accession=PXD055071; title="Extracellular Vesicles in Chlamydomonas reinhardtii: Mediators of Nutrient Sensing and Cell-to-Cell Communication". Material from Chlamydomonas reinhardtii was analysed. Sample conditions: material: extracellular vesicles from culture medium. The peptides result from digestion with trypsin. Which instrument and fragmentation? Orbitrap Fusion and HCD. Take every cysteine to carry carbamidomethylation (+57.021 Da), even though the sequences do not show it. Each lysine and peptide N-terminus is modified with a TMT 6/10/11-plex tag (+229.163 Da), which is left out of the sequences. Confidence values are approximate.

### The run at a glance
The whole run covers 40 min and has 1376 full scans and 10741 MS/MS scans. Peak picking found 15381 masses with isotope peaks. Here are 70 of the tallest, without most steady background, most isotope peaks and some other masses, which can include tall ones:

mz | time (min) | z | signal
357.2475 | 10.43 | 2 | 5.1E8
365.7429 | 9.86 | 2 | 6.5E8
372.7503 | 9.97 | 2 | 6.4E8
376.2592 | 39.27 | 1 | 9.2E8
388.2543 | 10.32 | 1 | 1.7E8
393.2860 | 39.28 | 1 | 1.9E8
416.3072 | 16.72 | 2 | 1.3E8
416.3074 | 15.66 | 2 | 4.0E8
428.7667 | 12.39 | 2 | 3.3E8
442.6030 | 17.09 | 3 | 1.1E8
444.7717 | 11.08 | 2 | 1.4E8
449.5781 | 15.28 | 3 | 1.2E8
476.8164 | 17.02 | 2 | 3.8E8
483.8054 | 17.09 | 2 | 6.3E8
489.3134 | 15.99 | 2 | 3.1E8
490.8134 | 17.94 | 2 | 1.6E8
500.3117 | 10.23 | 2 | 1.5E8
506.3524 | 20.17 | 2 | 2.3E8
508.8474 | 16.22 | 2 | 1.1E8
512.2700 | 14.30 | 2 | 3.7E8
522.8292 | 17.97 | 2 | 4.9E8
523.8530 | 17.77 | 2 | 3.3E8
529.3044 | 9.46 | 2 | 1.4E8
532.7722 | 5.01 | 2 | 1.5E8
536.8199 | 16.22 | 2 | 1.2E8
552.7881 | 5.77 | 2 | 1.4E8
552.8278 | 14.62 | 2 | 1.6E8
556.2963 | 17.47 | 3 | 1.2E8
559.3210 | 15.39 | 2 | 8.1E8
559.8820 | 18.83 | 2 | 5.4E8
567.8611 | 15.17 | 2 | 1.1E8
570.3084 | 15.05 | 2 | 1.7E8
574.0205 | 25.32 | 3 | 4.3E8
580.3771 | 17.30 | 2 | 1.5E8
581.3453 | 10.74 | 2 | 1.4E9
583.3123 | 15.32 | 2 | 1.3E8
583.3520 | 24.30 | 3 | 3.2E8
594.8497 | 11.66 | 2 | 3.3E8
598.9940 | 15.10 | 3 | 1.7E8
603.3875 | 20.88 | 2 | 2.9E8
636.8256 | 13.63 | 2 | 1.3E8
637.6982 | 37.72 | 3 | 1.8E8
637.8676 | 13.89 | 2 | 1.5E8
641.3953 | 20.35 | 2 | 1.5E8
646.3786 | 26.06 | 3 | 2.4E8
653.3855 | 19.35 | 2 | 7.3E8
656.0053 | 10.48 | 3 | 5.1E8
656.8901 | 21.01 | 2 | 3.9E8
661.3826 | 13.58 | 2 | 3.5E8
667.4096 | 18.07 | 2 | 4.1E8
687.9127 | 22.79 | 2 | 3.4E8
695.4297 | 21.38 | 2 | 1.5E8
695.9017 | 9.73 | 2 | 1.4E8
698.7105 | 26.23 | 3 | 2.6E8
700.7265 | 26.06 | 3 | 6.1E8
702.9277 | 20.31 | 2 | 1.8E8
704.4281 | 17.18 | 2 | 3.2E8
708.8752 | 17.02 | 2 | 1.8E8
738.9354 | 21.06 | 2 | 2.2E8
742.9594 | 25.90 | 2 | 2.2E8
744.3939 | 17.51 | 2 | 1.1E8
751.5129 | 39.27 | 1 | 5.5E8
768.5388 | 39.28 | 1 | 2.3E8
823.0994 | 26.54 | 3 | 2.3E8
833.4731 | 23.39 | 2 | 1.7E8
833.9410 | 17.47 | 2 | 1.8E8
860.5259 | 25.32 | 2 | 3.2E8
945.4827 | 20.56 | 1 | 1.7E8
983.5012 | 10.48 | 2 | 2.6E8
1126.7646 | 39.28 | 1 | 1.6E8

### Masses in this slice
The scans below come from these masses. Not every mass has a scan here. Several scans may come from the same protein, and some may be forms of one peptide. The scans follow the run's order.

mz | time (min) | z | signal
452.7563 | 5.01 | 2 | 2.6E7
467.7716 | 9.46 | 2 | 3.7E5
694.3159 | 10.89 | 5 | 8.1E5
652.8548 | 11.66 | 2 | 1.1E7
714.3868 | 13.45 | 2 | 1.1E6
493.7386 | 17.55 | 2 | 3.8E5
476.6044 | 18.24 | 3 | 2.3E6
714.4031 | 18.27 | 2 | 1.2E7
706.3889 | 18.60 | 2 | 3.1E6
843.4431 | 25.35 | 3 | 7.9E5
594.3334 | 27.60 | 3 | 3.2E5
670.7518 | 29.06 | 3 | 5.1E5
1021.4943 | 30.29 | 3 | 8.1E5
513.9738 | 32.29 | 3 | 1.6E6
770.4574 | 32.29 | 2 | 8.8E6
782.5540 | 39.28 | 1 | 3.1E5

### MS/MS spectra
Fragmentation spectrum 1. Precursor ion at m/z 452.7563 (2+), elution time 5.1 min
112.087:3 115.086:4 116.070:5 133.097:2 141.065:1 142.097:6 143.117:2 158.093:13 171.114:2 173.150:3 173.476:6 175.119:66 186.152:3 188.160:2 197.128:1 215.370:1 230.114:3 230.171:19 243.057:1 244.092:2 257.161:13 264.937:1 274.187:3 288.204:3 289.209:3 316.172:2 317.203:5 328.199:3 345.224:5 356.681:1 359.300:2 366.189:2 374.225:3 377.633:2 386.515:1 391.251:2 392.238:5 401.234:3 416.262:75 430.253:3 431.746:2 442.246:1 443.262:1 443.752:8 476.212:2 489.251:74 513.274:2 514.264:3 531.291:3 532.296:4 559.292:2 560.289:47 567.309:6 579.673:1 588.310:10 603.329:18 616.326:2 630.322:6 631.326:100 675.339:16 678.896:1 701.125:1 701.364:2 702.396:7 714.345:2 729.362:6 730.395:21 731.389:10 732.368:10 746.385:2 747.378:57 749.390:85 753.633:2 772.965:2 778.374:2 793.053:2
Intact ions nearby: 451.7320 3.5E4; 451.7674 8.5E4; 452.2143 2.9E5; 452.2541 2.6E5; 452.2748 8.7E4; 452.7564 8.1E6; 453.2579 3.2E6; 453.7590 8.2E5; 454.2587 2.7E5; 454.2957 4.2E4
Best hit: SGDAAVR
Assignment confidence: 75%
Peak identities: 112.087 -> imm R-NH3, 143.117 -> AV-CO internal, 158.093 -> y_1-NH3+, 171.114 -> AV internal, 175.119 -> y_1+, 230.171 -> cleaved tag, 244.092 -> GDA internal, 257.161 -> y_2-NH3+, 274.187 -> y_2+, 289.209 -> a_1+, 317.203 -> b_1+, 328.199 -> y_3-NH3+, 345.224 -> y_3+, 374.225 -> b_2+, 416.262 -> y_4+, 443.752 -> parent-H2O++, 489.251 -> b_3+, 513.274 -> y_5-H2O+, 514.264 -> y_5-NH3+, 531.291 -> y_5+, 532.296 -> a_4+, 560.289 -> b_4+, 588.310 -> y_6+, 603.329 -> a_5+, 631.326 -> b_5+, 702.396 -> a_6+, 730.395 -> b_6+

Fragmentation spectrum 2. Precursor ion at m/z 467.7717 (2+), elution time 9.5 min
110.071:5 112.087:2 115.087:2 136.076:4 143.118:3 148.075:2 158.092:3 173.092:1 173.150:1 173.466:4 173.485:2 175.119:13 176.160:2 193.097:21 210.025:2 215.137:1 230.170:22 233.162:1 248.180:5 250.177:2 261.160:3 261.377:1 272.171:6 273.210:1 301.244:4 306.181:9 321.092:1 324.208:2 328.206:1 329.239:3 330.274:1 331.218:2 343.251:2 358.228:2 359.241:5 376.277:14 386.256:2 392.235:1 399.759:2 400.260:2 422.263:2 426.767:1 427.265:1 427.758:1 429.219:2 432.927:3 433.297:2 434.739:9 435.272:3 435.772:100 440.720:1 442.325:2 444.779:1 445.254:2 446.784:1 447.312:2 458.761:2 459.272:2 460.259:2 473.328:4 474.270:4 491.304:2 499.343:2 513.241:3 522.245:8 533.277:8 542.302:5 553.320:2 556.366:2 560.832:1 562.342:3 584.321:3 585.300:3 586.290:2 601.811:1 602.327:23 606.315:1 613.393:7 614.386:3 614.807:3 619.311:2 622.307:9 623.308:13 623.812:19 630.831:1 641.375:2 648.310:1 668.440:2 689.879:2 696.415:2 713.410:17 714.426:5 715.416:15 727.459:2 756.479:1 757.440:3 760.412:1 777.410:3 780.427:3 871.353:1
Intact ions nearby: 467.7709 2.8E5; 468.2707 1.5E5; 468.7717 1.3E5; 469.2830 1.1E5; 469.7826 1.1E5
Best hit: VLGGGM(ox)R
Assignment confidence: 75%
From: Aromatic amino acid beta-eliminating lyase/threonine aldolase domain-containing protein (CHLRE_10g423550v5, A8ICF1), if the peptide is right
Peak identities: 112.087 -> imm R-NH3, 158.092 -> y_1-NH3+, 175.119 -> y_1+, 230.170 -> cleaved tag, 301.244 -> a_1+, 329.239 -> b_1+, 429.219 -> y_5-CH4SO+, 435.772 -> parent-CH4SO++, 442.325 -> b_2+, 458.761 -> parent-H2O++, 499.343 -> b_3+, 542.302 -> y_6-CH4SO+, 556.366 -> b_4+, 613.393 -> b_5+, 760.412 -> b_6+

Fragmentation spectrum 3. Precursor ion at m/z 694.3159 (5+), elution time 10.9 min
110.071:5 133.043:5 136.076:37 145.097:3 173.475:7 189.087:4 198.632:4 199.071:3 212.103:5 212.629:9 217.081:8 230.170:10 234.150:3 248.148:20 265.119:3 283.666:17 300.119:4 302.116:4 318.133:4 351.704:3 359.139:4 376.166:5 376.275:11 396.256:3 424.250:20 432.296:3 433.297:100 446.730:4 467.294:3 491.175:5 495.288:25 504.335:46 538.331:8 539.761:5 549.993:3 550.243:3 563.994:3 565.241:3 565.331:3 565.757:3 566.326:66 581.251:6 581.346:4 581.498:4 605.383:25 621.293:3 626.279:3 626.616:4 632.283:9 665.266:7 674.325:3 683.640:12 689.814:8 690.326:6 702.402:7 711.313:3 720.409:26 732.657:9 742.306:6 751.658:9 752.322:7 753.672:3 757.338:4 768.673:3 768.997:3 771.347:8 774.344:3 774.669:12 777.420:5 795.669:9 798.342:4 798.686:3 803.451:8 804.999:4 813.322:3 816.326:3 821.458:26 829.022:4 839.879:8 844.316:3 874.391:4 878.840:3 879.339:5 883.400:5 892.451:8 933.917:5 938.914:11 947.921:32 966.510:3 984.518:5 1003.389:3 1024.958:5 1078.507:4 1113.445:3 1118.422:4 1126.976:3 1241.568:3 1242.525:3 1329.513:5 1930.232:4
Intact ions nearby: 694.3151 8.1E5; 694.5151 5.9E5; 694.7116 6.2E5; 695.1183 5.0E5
Best hit: GHAAPNN(deam)GEYHYHSEPGM(ox)GCAYTDTAGK
Assignment confidence: 85%
Close rivals: GHAAPNN(deam)GEYHYHSEP(ox)GMGCAYTDTAGK [10%]
From: YHYH domain-containing protein (CHLRE_10g437000v5, A0A2K3DA91)
Peak identities under the best match: 110.071 -> imm H, 133.043 -> imm C(cam), 136.076 -> imm Y, 189.087 -> SE-CO internal, 199.071 -> SE-H2O internal, 212.103 -> PN internal, 212.629 -> b_2++, 217.081 -> SE internal, 230.170 -> cleaved tag, 248.148 -> b_3++, 265.119 -> YT internal, 283.666 -> b_4++, 300.119 -> TDT-H2O internal, 302.116 -> PGM(ox) internal, 318.133 -> TDT internal, 351.704 -> y_5-H2O++, 359.139 -> PGM(ox)G internal, 376.275 -> y_1+, 396.256 -> a_2+, 424.250 -> b_2+, 433.297 -> y_2+, 446.730 -> b_7++, 467.294 -> a_3+, 495.288 -> b_3+, 504.335 -> y_3+, 538.331 -> a_4+, 539.761 -> b_9++, 566.326 -> b_4+, 605.383 -> y_4+, 621.293 -> b_10++, 632.283 -> b_15+++, 683.640 -> b_17+++, 689.814 -> b_11++, 702.402 -> y_5-H2O+, 720.409 -> y_5+, 732.657 -> b_18+++, 751.658 -> b_19+++, 771.347 -> b_12++, 777.420 -> b_6+, 803.451 -> y_6-H2O+, 804.999 -> b_20+++, 821.458 -> y_6+, 839.879 -> b_13++, 874.391 -> b_14-H2O++, 883.400 -> b_14++, 892.451 -> b_7+, 938.914 -> b_15-H2O++, 947.921 -> b_15++, 966.510 -> y_7-H2O+, 984.518 -> y_7+, 1024.958 -> b_17++, 1078.507 -> b_9+, 1126.976 -> b_19++, 1241.568 -> b_10+, 1242.525 -> b_21++

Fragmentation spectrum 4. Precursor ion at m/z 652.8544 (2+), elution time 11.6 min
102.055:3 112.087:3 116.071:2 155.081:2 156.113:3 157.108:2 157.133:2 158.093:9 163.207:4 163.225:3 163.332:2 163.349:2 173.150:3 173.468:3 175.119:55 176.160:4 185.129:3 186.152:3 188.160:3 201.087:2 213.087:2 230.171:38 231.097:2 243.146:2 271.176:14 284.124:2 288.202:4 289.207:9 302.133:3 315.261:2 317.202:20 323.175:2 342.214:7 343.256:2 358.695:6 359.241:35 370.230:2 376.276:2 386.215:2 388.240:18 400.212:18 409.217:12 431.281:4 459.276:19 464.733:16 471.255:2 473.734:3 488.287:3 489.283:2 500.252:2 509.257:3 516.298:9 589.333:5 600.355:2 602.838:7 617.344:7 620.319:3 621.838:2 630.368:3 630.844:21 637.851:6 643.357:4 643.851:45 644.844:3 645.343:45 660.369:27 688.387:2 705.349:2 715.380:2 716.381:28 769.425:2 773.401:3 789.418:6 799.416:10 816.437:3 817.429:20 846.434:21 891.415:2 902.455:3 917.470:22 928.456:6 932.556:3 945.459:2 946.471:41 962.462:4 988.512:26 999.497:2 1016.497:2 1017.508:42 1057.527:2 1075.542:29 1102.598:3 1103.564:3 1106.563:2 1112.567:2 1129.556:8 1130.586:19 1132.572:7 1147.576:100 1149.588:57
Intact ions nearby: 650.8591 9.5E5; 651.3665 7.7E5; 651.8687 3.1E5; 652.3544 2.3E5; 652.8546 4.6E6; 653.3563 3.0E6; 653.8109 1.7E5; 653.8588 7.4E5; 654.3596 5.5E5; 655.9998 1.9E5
Best hit: SAAGEATEALR
Assignment confidence: 99%
From: acetyl-CoA carboxytransferase (CHLRE_12g519100v5, A8J646)
Peak identities: 102.055 -> imm E, 112.087 -> imm R-NH3, 157.108 -> y_1-H2O+, 157.133 -> AL-CO internal, 158.093 -> y_1-NH3+, 175.119 -> y_1+, 185.129 -> AL internal, 201.087 -> EA internal, 213.087 -> TE-H2O internal, 230.171 -> cleaved tag, 231.097 -> TE internal, 271.176 -> y_2-NH3+, 284.124 -> EAT-H2O internal, 288.202 -> y_2+, 289.207 -> a_1+, 302.133 -> EAT internal, 317.202 -> b_1+, 342.214 -> y_3-NH3+, 359.241 -> y_3+, 370.230 -> b_2-H2O+, 388.240 -> b_2+, 431.281 -> a_3+, 459.276 -> b_3+, 471.255 -> y_4-NH3+, 488.287 -> y_4+, 516.298 -> b_4+, 589.333 -> y_5+, 617.344 -> a_5+, 643.851 -> parent-H2O++, 645.343 -> b_5+, 660.369 -> y_6+, 688.387 -> a_6+, 716.381 -> b_6+, 789.418 -> y_7+, 799.416 -> b_7-H2O+, 817.429 -> b_7+, 846.434 -> y_8+, 917.470 -> y_9+, 928.456 -> b_8-H2O+, 946.471 -> b_8+, 988.512 -> y_10+, 999.497 -> b_9-H2O+, 1017.508 -> b_9+, 1102.598 -> a_10+, 1130.586 -> b_10+

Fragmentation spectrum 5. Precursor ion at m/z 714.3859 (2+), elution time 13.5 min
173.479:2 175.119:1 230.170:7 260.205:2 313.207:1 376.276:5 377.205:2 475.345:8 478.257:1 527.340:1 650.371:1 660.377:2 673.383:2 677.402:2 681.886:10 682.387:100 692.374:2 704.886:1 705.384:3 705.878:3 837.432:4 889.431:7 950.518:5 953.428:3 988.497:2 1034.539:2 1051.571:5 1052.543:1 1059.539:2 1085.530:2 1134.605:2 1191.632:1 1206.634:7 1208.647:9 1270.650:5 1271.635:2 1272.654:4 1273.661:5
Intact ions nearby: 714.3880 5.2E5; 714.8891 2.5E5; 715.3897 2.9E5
Best hit: M(ox)TICSDVK
Assignment confidence: 99%
From: ABC transporter domain-containing protein (CHLRE_14g618400v5, A0A2K3CXR7)
Peak identities: 230.170 -> cleaved tag, 376.276 -> y_1+, 377.205 -> b_1+, 475.345 -> y_2+, 478.257 -> b_2+, 527.340 -> b_3-CH4SO+, 660.377 -> y_4-NH3+, 677.402 -> y_4+, 682.387 -> parent-CH4SO++, 705.384 -> parent-H2O++, 705.878 -> parent-NH3++, 837.432 -> y_5+, 889.431 -> b_6-CH4SO+, 950.518 -> y_6+, 953.428 -> b_6+, 988.497 -> b_7-CH4SO+, 1034.539 -> y_7-NH3+, 1051.571 -> y_7+

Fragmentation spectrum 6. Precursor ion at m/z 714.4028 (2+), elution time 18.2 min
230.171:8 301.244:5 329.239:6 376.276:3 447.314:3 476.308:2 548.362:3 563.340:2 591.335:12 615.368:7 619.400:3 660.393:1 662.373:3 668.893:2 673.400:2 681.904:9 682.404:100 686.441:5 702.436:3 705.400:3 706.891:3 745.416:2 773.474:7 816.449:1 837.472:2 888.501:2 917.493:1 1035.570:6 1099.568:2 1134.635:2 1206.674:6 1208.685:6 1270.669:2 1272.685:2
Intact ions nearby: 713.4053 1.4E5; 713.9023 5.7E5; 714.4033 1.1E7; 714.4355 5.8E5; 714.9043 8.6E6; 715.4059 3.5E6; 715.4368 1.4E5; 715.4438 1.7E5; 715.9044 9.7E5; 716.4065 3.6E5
Best hit: VFDAM(ox)ATAK
Assignment confidence: 99%
From: ABC transporter domain-containing protein (CHLRE_14g618400v5, A0A2K3CXR7)
Peak identities: 230.171 -> cleaved tag, 301.244 -> a_1+, 329.239 -> b_1+, 376.276 -> y_1+, 447.314 -> y_2+, 476.308 -> b_2+, 548.362 -> y_3+, 563.340 -> a_3+, 591.335 -> b_3+, 619.400 -> y_4+, 662.373 -> b_4+, 682.404 -> parent-CH4SO++, 702.436 -> y_5-CH4SO+, 705.400 -> parent-H2O++, 773.474 -> y_6-CH4SO+, 816.449 -> b_6-CH4SO+, 837.472 -> y_6+, 888.501 -> y_7-CH4SO+, 917.493 -> b_7-CH4SO+, 1035.570 -> y_8-CH4SO+, 1099.568 -> y_8+

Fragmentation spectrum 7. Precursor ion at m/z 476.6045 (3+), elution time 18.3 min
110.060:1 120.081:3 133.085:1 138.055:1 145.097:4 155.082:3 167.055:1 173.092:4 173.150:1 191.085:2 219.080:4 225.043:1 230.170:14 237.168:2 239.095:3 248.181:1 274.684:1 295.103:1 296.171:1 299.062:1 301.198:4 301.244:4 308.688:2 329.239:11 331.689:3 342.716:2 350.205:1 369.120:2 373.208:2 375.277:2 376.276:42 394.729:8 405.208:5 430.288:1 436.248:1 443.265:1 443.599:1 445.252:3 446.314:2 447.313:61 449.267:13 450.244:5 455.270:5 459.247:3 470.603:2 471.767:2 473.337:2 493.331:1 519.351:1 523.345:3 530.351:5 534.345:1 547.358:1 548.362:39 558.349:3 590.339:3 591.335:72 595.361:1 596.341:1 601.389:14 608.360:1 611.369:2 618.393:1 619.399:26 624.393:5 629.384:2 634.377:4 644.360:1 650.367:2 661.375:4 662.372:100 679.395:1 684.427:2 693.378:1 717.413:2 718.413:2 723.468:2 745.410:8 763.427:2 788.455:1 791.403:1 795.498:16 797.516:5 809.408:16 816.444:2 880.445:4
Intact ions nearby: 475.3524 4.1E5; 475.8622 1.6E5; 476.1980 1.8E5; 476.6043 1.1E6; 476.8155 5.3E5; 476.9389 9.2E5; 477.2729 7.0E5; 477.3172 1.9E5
The same neutral mass as scan 6, at another charge and at about the same time. The peaks in common include scan 6's b_1+, b_3+, b_4+, y_1+, y_2+, y_3+ and y_4+.
Best hit: VFDAM(ox)ATAK
Assignment confidence: 99%
From: ABC transporter domain-containing protein (CHLRE_14g618400v5, A0A2K3CXR7)
Peak identities: 120.081 -> imm F, 145.097 -> AT-CO internal, 155.082 -> AT-H2O internal, 173.092 -> AT internal, 191.085 -> AM(ox)-CO internal, 219.080 -> AM(ox) internal, 230.170 -> cleaved tag, 274.684 -> y_3++, 301.198 -> y_4-H2O++, 301.244 -> a_1+, 329.239 -> b_1+, 376.276 -> y_1+, 430.288 -> y_2-NH3+, 447.313 -> y_2+, 455.270 -> parent-CH4SO+++, 470.603 -> parent-H2O+++, 530.351 -> y_3-H2O+, 548.362 -> y_3+, 591.335 -> b_3+, 601.389 -> y_4-H2O+, 619.399 -> y_4+, 634.377 -> a_4+, 644.360 -> b_4-H2O+, 662.372 -> b_4+, 745.410 -> b_5-CH4SO+, 791.403 -> b_5-H2O+, 809.408 -> b_5+, 816.444 -> b_6-CH4SO+, 880.445 -> b_6+

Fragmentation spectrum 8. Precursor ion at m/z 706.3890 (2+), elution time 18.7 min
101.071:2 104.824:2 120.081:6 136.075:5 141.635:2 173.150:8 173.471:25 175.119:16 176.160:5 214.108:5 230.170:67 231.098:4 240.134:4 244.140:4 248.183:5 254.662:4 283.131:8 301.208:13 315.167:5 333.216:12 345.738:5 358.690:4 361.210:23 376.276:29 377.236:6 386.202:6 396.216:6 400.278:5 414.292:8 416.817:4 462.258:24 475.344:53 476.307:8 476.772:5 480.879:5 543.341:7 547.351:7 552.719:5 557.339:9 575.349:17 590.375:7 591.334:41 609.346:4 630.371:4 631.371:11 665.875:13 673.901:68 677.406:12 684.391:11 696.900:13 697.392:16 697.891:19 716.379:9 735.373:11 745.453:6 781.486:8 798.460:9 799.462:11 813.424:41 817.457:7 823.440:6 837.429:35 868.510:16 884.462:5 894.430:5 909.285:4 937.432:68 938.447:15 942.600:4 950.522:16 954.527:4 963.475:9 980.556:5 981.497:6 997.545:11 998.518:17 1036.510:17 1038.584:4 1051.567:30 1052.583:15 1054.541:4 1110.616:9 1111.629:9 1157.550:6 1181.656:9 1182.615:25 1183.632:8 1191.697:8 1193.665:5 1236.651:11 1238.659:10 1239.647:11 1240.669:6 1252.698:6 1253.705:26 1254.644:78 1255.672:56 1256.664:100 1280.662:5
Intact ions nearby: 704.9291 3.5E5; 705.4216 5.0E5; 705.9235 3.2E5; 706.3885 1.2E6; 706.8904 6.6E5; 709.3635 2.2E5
Compared with scan 5, the neutral mass is about 15.99 Da lighter. Shared peaks include that scan's y_1+, y_2+, y_4+, y_5+, y_6+ and y_7+. Moved by the same mass: that scan's b_1+ to 361.210, b_2+ to 462.258, b_6+ to 937.432.
Best hit: MTICSDVK
Assignment confidence: 99%
From: ABC transporter domain-containing protein (CHLRE_14g618400v5, A0A2K3CXR7)
Peak identities: 230.170 -> cleaved tag, 333.216 -> a_1+, 361.210 -> b_1+, 376.276 -> y_1+, 462.258 -> b_2+, 475.344 -> y_2+, 547.351 -> a_3+, 557.339 -> b_3-H2O+, 575.349 -> b_3+, 590.375 -> y_3+, 677.406 -> y_4+, 697.392 -> parent-H2O++, 697.891 -> parent-H2O++ 13C, 735.373 -> b_4+, 837.429 -> y_5+, 937.432 -> b_6+, 950.522 -> y_6+, 1036.510 -> b_7+, 1051.567 -> y_7+

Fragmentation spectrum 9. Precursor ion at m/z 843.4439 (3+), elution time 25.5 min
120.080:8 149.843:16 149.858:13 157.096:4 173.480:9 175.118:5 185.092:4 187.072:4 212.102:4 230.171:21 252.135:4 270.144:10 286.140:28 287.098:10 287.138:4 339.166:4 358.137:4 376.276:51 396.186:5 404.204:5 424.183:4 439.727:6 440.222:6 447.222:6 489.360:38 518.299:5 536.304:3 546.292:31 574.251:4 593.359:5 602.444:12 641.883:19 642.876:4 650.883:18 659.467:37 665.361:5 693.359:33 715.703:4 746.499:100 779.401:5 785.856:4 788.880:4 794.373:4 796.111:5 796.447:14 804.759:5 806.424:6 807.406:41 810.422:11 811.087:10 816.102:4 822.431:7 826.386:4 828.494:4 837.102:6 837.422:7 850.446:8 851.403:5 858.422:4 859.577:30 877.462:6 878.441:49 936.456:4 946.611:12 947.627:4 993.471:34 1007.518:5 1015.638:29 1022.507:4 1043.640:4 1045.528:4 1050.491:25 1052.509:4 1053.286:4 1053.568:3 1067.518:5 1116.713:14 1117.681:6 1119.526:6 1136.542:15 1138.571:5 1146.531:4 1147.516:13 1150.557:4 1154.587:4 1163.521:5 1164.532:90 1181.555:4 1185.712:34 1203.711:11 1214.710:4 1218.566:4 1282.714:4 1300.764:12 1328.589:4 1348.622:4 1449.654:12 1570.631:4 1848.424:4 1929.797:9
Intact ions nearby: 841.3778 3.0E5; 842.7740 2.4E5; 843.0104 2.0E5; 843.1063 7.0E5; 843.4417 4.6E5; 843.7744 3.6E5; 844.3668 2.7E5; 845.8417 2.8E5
Best hit: GCVFNAN(deam)GNPSM(ox)SSISGLIK
Assignment confidence: 90%
From: YHYH domain-containing protein (CHLRE_10g437000v5, A0A2K3DA91)
Peak identities: 120.080 -> imm F, 157.096 -> PS-CO internal, 185.092 -> PS internal, 187.072 -> AN(deam) internal, 212.102 -> NP internal, 230.171 -> cleaved tag, 287.098 -> N(deam)GN internal, 358.137 -> NAN(deam)G internal, 376.276 -> y_1+, 447.222 -> b_2+, 489.360 -> y_2+, 518.299 -> a_3+, 546.292 -> b_3+, 602.444 -> y_3+, 659.467 -> y_4+, 665.361 -> a_4+, 693.359 -> b_4+, 746.499 -> y_5+, 807.406 -> b_5+, 850.446 -> a_6+, 859.577 -> y_6+, 878.441 -> b_6+, 946.611 -> y_7+, 993.471 -> b_7+, 1015.638 -> y_8-H2O+, 1050.491 -> b_8+, 1136.542 -> a_9+, 1146.531 -> b_9-H2O+, 1147.516 -> b_9-NH3+, 1164.532 -> b_9+, 1203.711 -> y_10-CH4SO+, 1300.764 -> y_11-CH4SO+, 1348.622 -> b_11+

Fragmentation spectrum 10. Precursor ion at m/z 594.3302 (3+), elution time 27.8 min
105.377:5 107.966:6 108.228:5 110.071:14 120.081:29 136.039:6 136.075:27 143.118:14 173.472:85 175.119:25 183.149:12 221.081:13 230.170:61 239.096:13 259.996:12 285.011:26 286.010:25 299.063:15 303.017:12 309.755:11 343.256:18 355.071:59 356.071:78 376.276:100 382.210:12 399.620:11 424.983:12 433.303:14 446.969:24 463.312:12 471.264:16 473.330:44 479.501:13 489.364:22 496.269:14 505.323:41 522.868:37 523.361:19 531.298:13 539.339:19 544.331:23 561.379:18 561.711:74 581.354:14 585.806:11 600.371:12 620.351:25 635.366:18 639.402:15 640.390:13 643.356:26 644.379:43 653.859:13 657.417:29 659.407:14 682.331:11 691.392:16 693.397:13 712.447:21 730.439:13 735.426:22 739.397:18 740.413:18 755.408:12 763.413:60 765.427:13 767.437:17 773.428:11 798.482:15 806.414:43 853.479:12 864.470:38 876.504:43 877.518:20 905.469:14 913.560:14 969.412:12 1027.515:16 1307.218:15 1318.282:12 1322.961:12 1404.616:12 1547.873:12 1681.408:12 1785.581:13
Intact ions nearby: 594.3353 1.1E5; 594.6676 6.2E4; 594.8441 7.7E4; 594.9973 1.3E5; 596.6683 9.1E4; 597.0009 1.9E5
Best hit: YIEQLVDADEK
Assignment confidence: 98%
From: acetyl-CoA carboxytransferase (CHLRE_12g519100v5, A8J646)
Peak identities: 136.075 -> imm Y, 230.170 -> cleaved tag, 376.276 -> y_1+, 505.323 -> y_2+, 620.351 -> y_3+, 635.366 -> b_3+, 691.392 -> y_4+, 735.426 -> a_4+, 763.413 -> b_4+, 806.414 -> y_5+, 876.504 -> b_5+, 905.469 -> y_6+

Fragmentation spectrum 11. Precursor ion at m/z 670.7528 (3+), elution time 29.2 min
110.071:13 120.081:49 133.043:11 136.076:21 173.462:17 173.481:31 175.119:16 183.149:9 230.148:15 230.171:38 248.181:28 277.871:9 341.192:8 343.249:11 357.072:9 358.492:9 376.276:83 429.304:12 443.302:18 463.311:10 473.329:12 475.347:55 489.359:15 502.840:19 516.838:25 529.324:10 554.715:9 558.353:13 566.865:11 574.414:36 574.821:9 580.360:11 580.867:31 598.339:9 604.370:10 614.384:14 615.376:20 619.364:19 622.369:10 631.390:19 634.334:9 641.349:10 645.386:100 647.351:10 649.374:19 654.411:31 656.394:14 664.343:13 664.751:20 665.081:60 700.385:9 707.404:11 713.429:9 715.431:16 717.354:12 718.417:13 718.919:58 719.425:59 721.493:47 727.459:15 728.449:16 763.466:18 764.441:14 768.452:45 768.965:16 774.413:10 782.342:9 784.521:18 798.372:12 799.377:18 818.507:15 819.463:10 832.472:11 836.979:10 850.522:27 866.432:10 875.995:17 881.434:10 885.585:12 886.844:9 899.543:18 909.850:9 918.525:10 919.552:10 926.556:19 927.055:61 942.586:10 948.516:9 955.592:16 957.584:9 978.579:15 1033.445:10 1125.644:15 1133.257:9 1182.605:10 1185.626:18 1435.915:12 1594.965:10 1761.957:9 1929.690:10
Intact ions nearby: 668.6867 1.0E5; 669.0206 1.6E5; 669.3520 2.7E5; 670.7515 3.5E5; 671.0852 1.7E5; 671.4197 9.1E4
Best hit: KLGQFQEFVVK
Assignment confidence: 99%
From: acetyl-CoA carboxytransferase (CHLRE_12g519100v5, A8J646)
Peak identities: 120.081 -> imm F, 230.171 -> cleaved tag, 376.276 -> y_1+, 443.302 -> b_4++, 475.347 -> y_2+, 516.838 -> b_5++, 574.414 -> y_3+, 580.867 -> b_6++, 645.386 -> b_7++, 647.351 -> y_9-NH3++, 664.751 -> parent-H2O+++, 665.081 -> parent-NH3+++, 718.919 -> b_8++, 719.425 -> b_8++ 13C, 721.493 -> y_4+, 768.452 -> b_9++, 850.522 -> y_5+, 885.585 -> b_4+, 978.579 -> y_6+, 1125.644 -> y_7+

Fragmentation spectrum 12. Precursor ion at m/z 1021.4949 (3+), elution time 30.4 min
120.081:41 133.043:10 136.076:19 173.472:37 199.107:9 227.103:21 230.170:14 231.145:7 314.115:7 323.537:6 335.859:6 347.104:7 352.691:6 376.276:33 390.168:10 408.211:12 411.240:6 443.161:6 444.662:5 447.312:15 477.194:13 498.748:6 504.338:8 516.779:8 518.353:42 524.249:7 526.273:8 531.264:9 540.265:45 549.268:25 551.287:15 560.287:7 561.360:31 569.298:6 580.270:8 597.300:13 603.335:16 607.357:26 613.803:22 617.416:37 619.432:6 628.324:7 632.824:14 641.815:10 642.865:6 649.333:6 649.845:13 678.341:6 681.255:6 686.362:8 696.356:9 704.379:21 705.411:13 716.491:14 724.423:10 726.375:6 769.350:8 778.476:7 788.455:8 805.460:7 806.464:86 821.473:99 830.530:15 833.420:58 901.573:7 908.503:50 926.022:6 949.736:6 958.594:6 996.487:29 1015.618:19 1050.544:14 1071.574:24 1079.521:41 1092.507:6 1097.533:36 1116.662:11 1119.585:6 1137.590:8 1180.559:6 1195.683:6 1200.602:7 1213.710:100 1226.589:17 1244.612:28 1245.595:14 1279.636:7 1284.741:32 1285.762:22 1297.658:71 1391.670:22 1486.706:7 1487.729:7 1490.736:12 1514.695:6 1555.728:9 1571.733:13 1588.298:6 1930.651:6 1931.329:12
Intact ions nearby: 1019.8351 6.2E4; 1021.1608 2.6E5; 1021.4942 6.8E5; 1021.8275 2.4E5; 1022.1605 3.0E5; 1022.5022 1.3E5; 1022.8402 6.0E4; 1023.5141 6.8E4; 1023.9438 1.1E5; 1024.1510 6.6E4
Best hit: SNTATEYTFFVGGCPEYSPYGQK picked at isotope +1
Assignment confidence: 99%
From: YHYH domain-containing protein (CHLRE_10g437000v5, A0A2K3DA91)
Peak identities: 120.081 -> imm F, 133.043 -> imm C(cam), 136.076 -> imm Y, 199.107 -> PE-CO internal, 227.103 -> PE internal, 230.170 -> cleaved tag, 376.276 -> y_1+, 390.168 -> PEY internal, 411.240 -> y_5++, 504.338 -> y_2+, 561.360 -> y_3+, 603.335 -> b_4+, 649.333 -> y_9++, 686.362 -> b_5-H2O+, 704.379 -> b_5+, 724.423 -> y_4+, 821.473 -> y_5+, 833.420 -> b_6+, 908.503 -> y_6+, 996.487 -> b_7+, 1071.574 -> y_7+, 1079.521 -> b_8-H2O+, 1097.533 -> b_8+, 1200.602 -> y_8+, 1226.589 -> b_9-H2O+, 1244.612 -> b_9+, 1279.636 -> y_9-H2O+, 1297.658 -> y_9+, 1391.670 -> b_10+, 1490.736 -> b_11+, 1514.695 -> y_11+, 1571.733 -> y_12+

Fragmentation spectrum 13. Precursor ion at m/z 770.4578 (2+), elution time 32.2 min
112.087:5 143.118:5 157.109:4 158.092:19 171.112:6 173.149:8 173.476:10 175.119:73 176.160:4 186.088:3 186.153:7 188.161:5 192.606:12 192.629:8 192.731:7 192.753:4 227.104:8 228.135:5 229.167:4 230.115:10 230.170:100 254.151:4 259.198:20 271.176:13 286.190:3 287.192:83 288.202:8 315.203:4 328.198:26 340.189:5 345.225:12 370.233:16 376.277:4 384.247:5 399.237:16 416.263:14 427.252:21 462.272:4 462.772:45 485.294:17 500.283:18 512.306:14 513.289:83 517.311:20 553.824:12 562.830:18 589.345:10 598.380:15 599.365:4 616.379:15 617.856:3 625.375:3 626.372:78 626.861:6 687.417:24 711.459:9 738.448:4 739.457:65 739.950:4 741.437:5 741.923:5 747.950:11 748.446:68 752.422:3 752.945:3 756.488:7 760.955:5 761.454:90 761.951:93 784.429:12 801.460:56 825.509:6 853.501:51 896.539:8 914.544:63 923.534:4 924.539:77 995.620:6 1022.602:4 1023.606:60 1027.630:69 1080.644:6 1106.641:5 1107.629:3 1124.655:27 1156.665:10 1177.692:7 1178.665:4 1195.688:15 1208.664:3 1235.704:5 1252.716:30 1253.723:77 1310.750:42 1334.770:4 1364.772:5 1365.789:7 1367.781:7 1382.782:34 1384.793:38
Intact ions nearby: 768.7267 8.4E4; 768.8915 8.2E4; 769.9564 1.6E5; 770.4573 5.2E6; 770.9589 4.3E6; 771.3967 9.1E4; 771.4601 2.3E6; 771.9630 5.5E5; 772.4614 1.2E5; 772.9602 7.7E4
Best hit: GPELLNAVTAGLR
Assignment confidence: 99%
From: ABC transporter domain-containing protein (CHLRE_14g618400v5, A0A2K3CXR7)
Peak identities: 112.087 -> imm R-NH3, 143.118 -> AV-CO internal, 157.109 -> y_1-H2O+, 158.092 -> y_1-NH3+, 171.112 -> AV internal, 175.119 -> y_1+, 186.088 -> NA internal, 227.104 -> PE internal, 228.135 -> LN internal, 230.115 -> TAG internal, 230.170 -> cleaved tag, 259.198 -> a_1+, 271.176 -> y_2-NH3+, 287.192 -> b_1+, 288.202 -> y_2+, 328.198 -> y_3-NH3+, 340.189 -> PEL internal, 345.225 -> y_3+, 384.247 -> b_2+, 399.237 -> y_4-NH3+, 416.263 -> y_4+, 485.294 -> a_3+, 500.283 -> y_5-NH3+, 513.289 -> b_3+, 517.311 -> y_5+, 598.380 -> a_4+, 616.379 -> y_6+, 626.372 -> b_4+, 687.417 -> y_7+, 711.459 -> a_5+, 739.457 -> b_5+, 761.454 -> parent-H2O++, 761.951 -> parent-NH3++, 784.429 -> y_8-NH3+, 801.460 -> y_8+, 825.509 -> a_6+, 853.501 -> b_6+, 896.539 -> y_9-H2O+, 914.544 -> y_9+, 924.539 -> b_7+, 1023.606 -> b_8+, 1027.630 -> y_10+, 1106.641 -> b_9-H2O+, 1107.629 -> b_9-NH3+, 1124.655 -> b_9+, 1156.665 -> y_11+, 1177.692 -> b_10-H2O+, 1178.665 -> b_10-NH3+, 1195.688 -> b_10+, 1252.716 -> b_11+, 1253.723 -> y_12+, 1365.789 -> b_12+

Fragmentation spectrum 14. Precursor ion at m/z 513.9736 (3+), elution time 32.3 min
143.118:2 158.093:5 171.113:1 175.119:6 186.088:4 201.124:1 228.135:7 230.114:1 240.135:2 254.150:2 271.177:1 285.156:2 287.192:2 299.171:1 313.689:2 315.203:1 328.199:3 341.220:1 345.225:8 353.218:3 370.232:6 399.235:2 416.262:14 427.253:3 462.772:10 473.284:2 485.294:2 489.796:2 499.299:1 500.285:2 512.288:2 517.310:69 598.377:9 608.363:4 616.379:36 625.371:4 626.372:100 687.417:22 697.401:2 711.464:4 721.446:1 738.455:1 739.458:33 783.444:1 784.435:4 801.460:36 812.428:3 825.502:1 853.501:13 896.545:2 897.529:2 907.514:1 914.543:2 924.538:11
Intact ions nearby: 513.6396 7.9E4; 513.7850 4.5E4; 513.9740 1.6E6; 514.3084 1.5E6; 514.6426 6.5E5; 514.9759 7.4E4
Same neutral mass as scan 13, at another charge and at about the same time. Recurring here: scan 13's y_1+, y_3+, y_4+, y_5+, y_6+, y_7+, y_8+ and y_9+.
Best hit: GPELLNAVTAGLR
Assignment confidence: 99%
From: ABC transporter domain-containing protein (CHLRE_14g618400v5, A0A2K3CXR7)
Peak identities: 143.118 -> AV-CO internal, 158.093 -> y_1-NH3+, 171.113 -> AV internal, 175.119 -> y_1+, 186.088 -> NA internal, 201.124 -> VT internal, 228.135 -> LN internal, 230.114 -> TAG internal, 271.177 -> y_2-NH3+, 285.156 -> NAV internal, 287.192 -> b_1+, 299.171 -> LNA internal, 328.199 -> y_3-NH3+, 341.220 -> LLN internal, 345.225 -> y_3+, 399.235 -> y_4-NH3+, 416.262 -> y_4+, 485.294 -> a_3+, 499.299 -> y_5-H2O+, 500.285 -> y_5-NH3+, 517.310 -> y_5+, 598.377 -> a_4+, 608.363 -> b_4-H2O+, 616.379 -> y_6+, 626.372 -> b_4+, 687.417 -> y_7+, 711.464 -> a_5+, 721.446 -> b_5-H2O+, 739.458 -> b_5+, 783.444 -> y_8-H2O+, 784.435 -> y_8-NH3+, 801.460 -> y_8+, 825.502 -> a_6+, 853.501 -> b_6+, 896.545 -> a_7+, 907.514 -> b_7-NH3+, 914.543 -> y_9+, 924.538 -> b_7+

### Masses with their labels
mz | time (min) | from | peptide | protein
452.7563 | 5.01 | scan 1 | SGDAAVR (uncertain) | -
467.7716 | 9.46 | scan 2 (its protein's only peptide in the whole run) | VLGGGM(ox)R (uncertain) | Aromatic amino acid beta-eliminating lyase/threonine aldolase domain-containing protein (A8ICF1), if the peptide is right (rests on one peptide)
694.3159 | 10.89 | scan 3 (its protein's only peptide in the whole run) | GHAAPNN(deam)GEYHYHSEPGM(ox)GCAYTDTAGK (site uncertain) | YHYH domain-containing protein (A0A2K3DA91) (rests on one peptide)
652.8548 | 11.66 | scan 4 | SAAGEATEALR | acetyl-CoA carboxytransferase (A8J646)
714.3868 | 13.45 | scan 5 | M(ox)TICSDVK | ABC transporter domain-containing protein (A0A2K3CXR7)
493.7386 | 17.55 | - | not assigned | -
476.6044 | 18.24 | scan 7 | VFDAM(ox)ATAK | ABC transporter domain-containing protein (A0A2K3CXR7)
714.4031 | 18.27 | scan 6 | VFDAM(ox)ATAK | ABC transporter domain-containing protein (A0A2K3CXR7)
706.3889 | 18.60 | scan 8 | MTICSDVK | ABC transporter domain-containing protein (A0A2K3CXR7)
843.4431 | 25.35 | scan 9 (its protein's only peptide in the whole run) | GCVFNAN(deam)GNPSM(ox)SSISGLIK | YHYH domain-containing protein (A0A2K3DA91) (rests on one peptide)
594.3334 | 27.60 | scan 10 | YIEQLVDADEK | acetyl-CoA carboxytransferase (A8J646)
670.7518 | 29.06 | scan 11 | KLGQFQEFVVK | acetyl-CoA carboxytransferase (A8J646)
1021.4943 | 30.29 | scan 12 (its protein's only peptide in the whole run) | SNTATEYTFFVGGCPEYSPYGQK picked at isotope +1 | YHYH domain-containing protein (A0A2K3DA91) (rests on one peptide)
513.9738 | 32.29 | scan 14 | GPELLNAVTAGLR | ABC transporter domain-containing protein (A0A2K3CXR7)
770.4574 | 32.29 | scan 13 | GPELLNAVTAGLR | ABC transporter domain-containing protein (A0A2K3CXR7)
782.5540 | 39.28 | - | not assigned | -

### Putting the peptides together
- Scans 3, 9 and 12: 3 peptides of YHYH domain-containing protein (CHLRE_10g437000v5, A0A2K3DA91). These scans cover residues 44-66, 144-171 and 232-251 of its 380 residues.
- Scans 4, 10 and 11: 3 peptides of acetyl-CoA carboxytransferase (CHLRE_12g519100v5, A8J646). These scans cover residues 306-316, 379-389 and 422-432 of its 498 residues.
- Scans 5, 6, 7, 8, 13 and 14: 3 peptides of ABC transporter domain-containing protein (CHLRE_14g618400v5, A0A2K3CXR7). These scans cover residues 291-298, 823-835 and 994-1002 of its 1034 residues.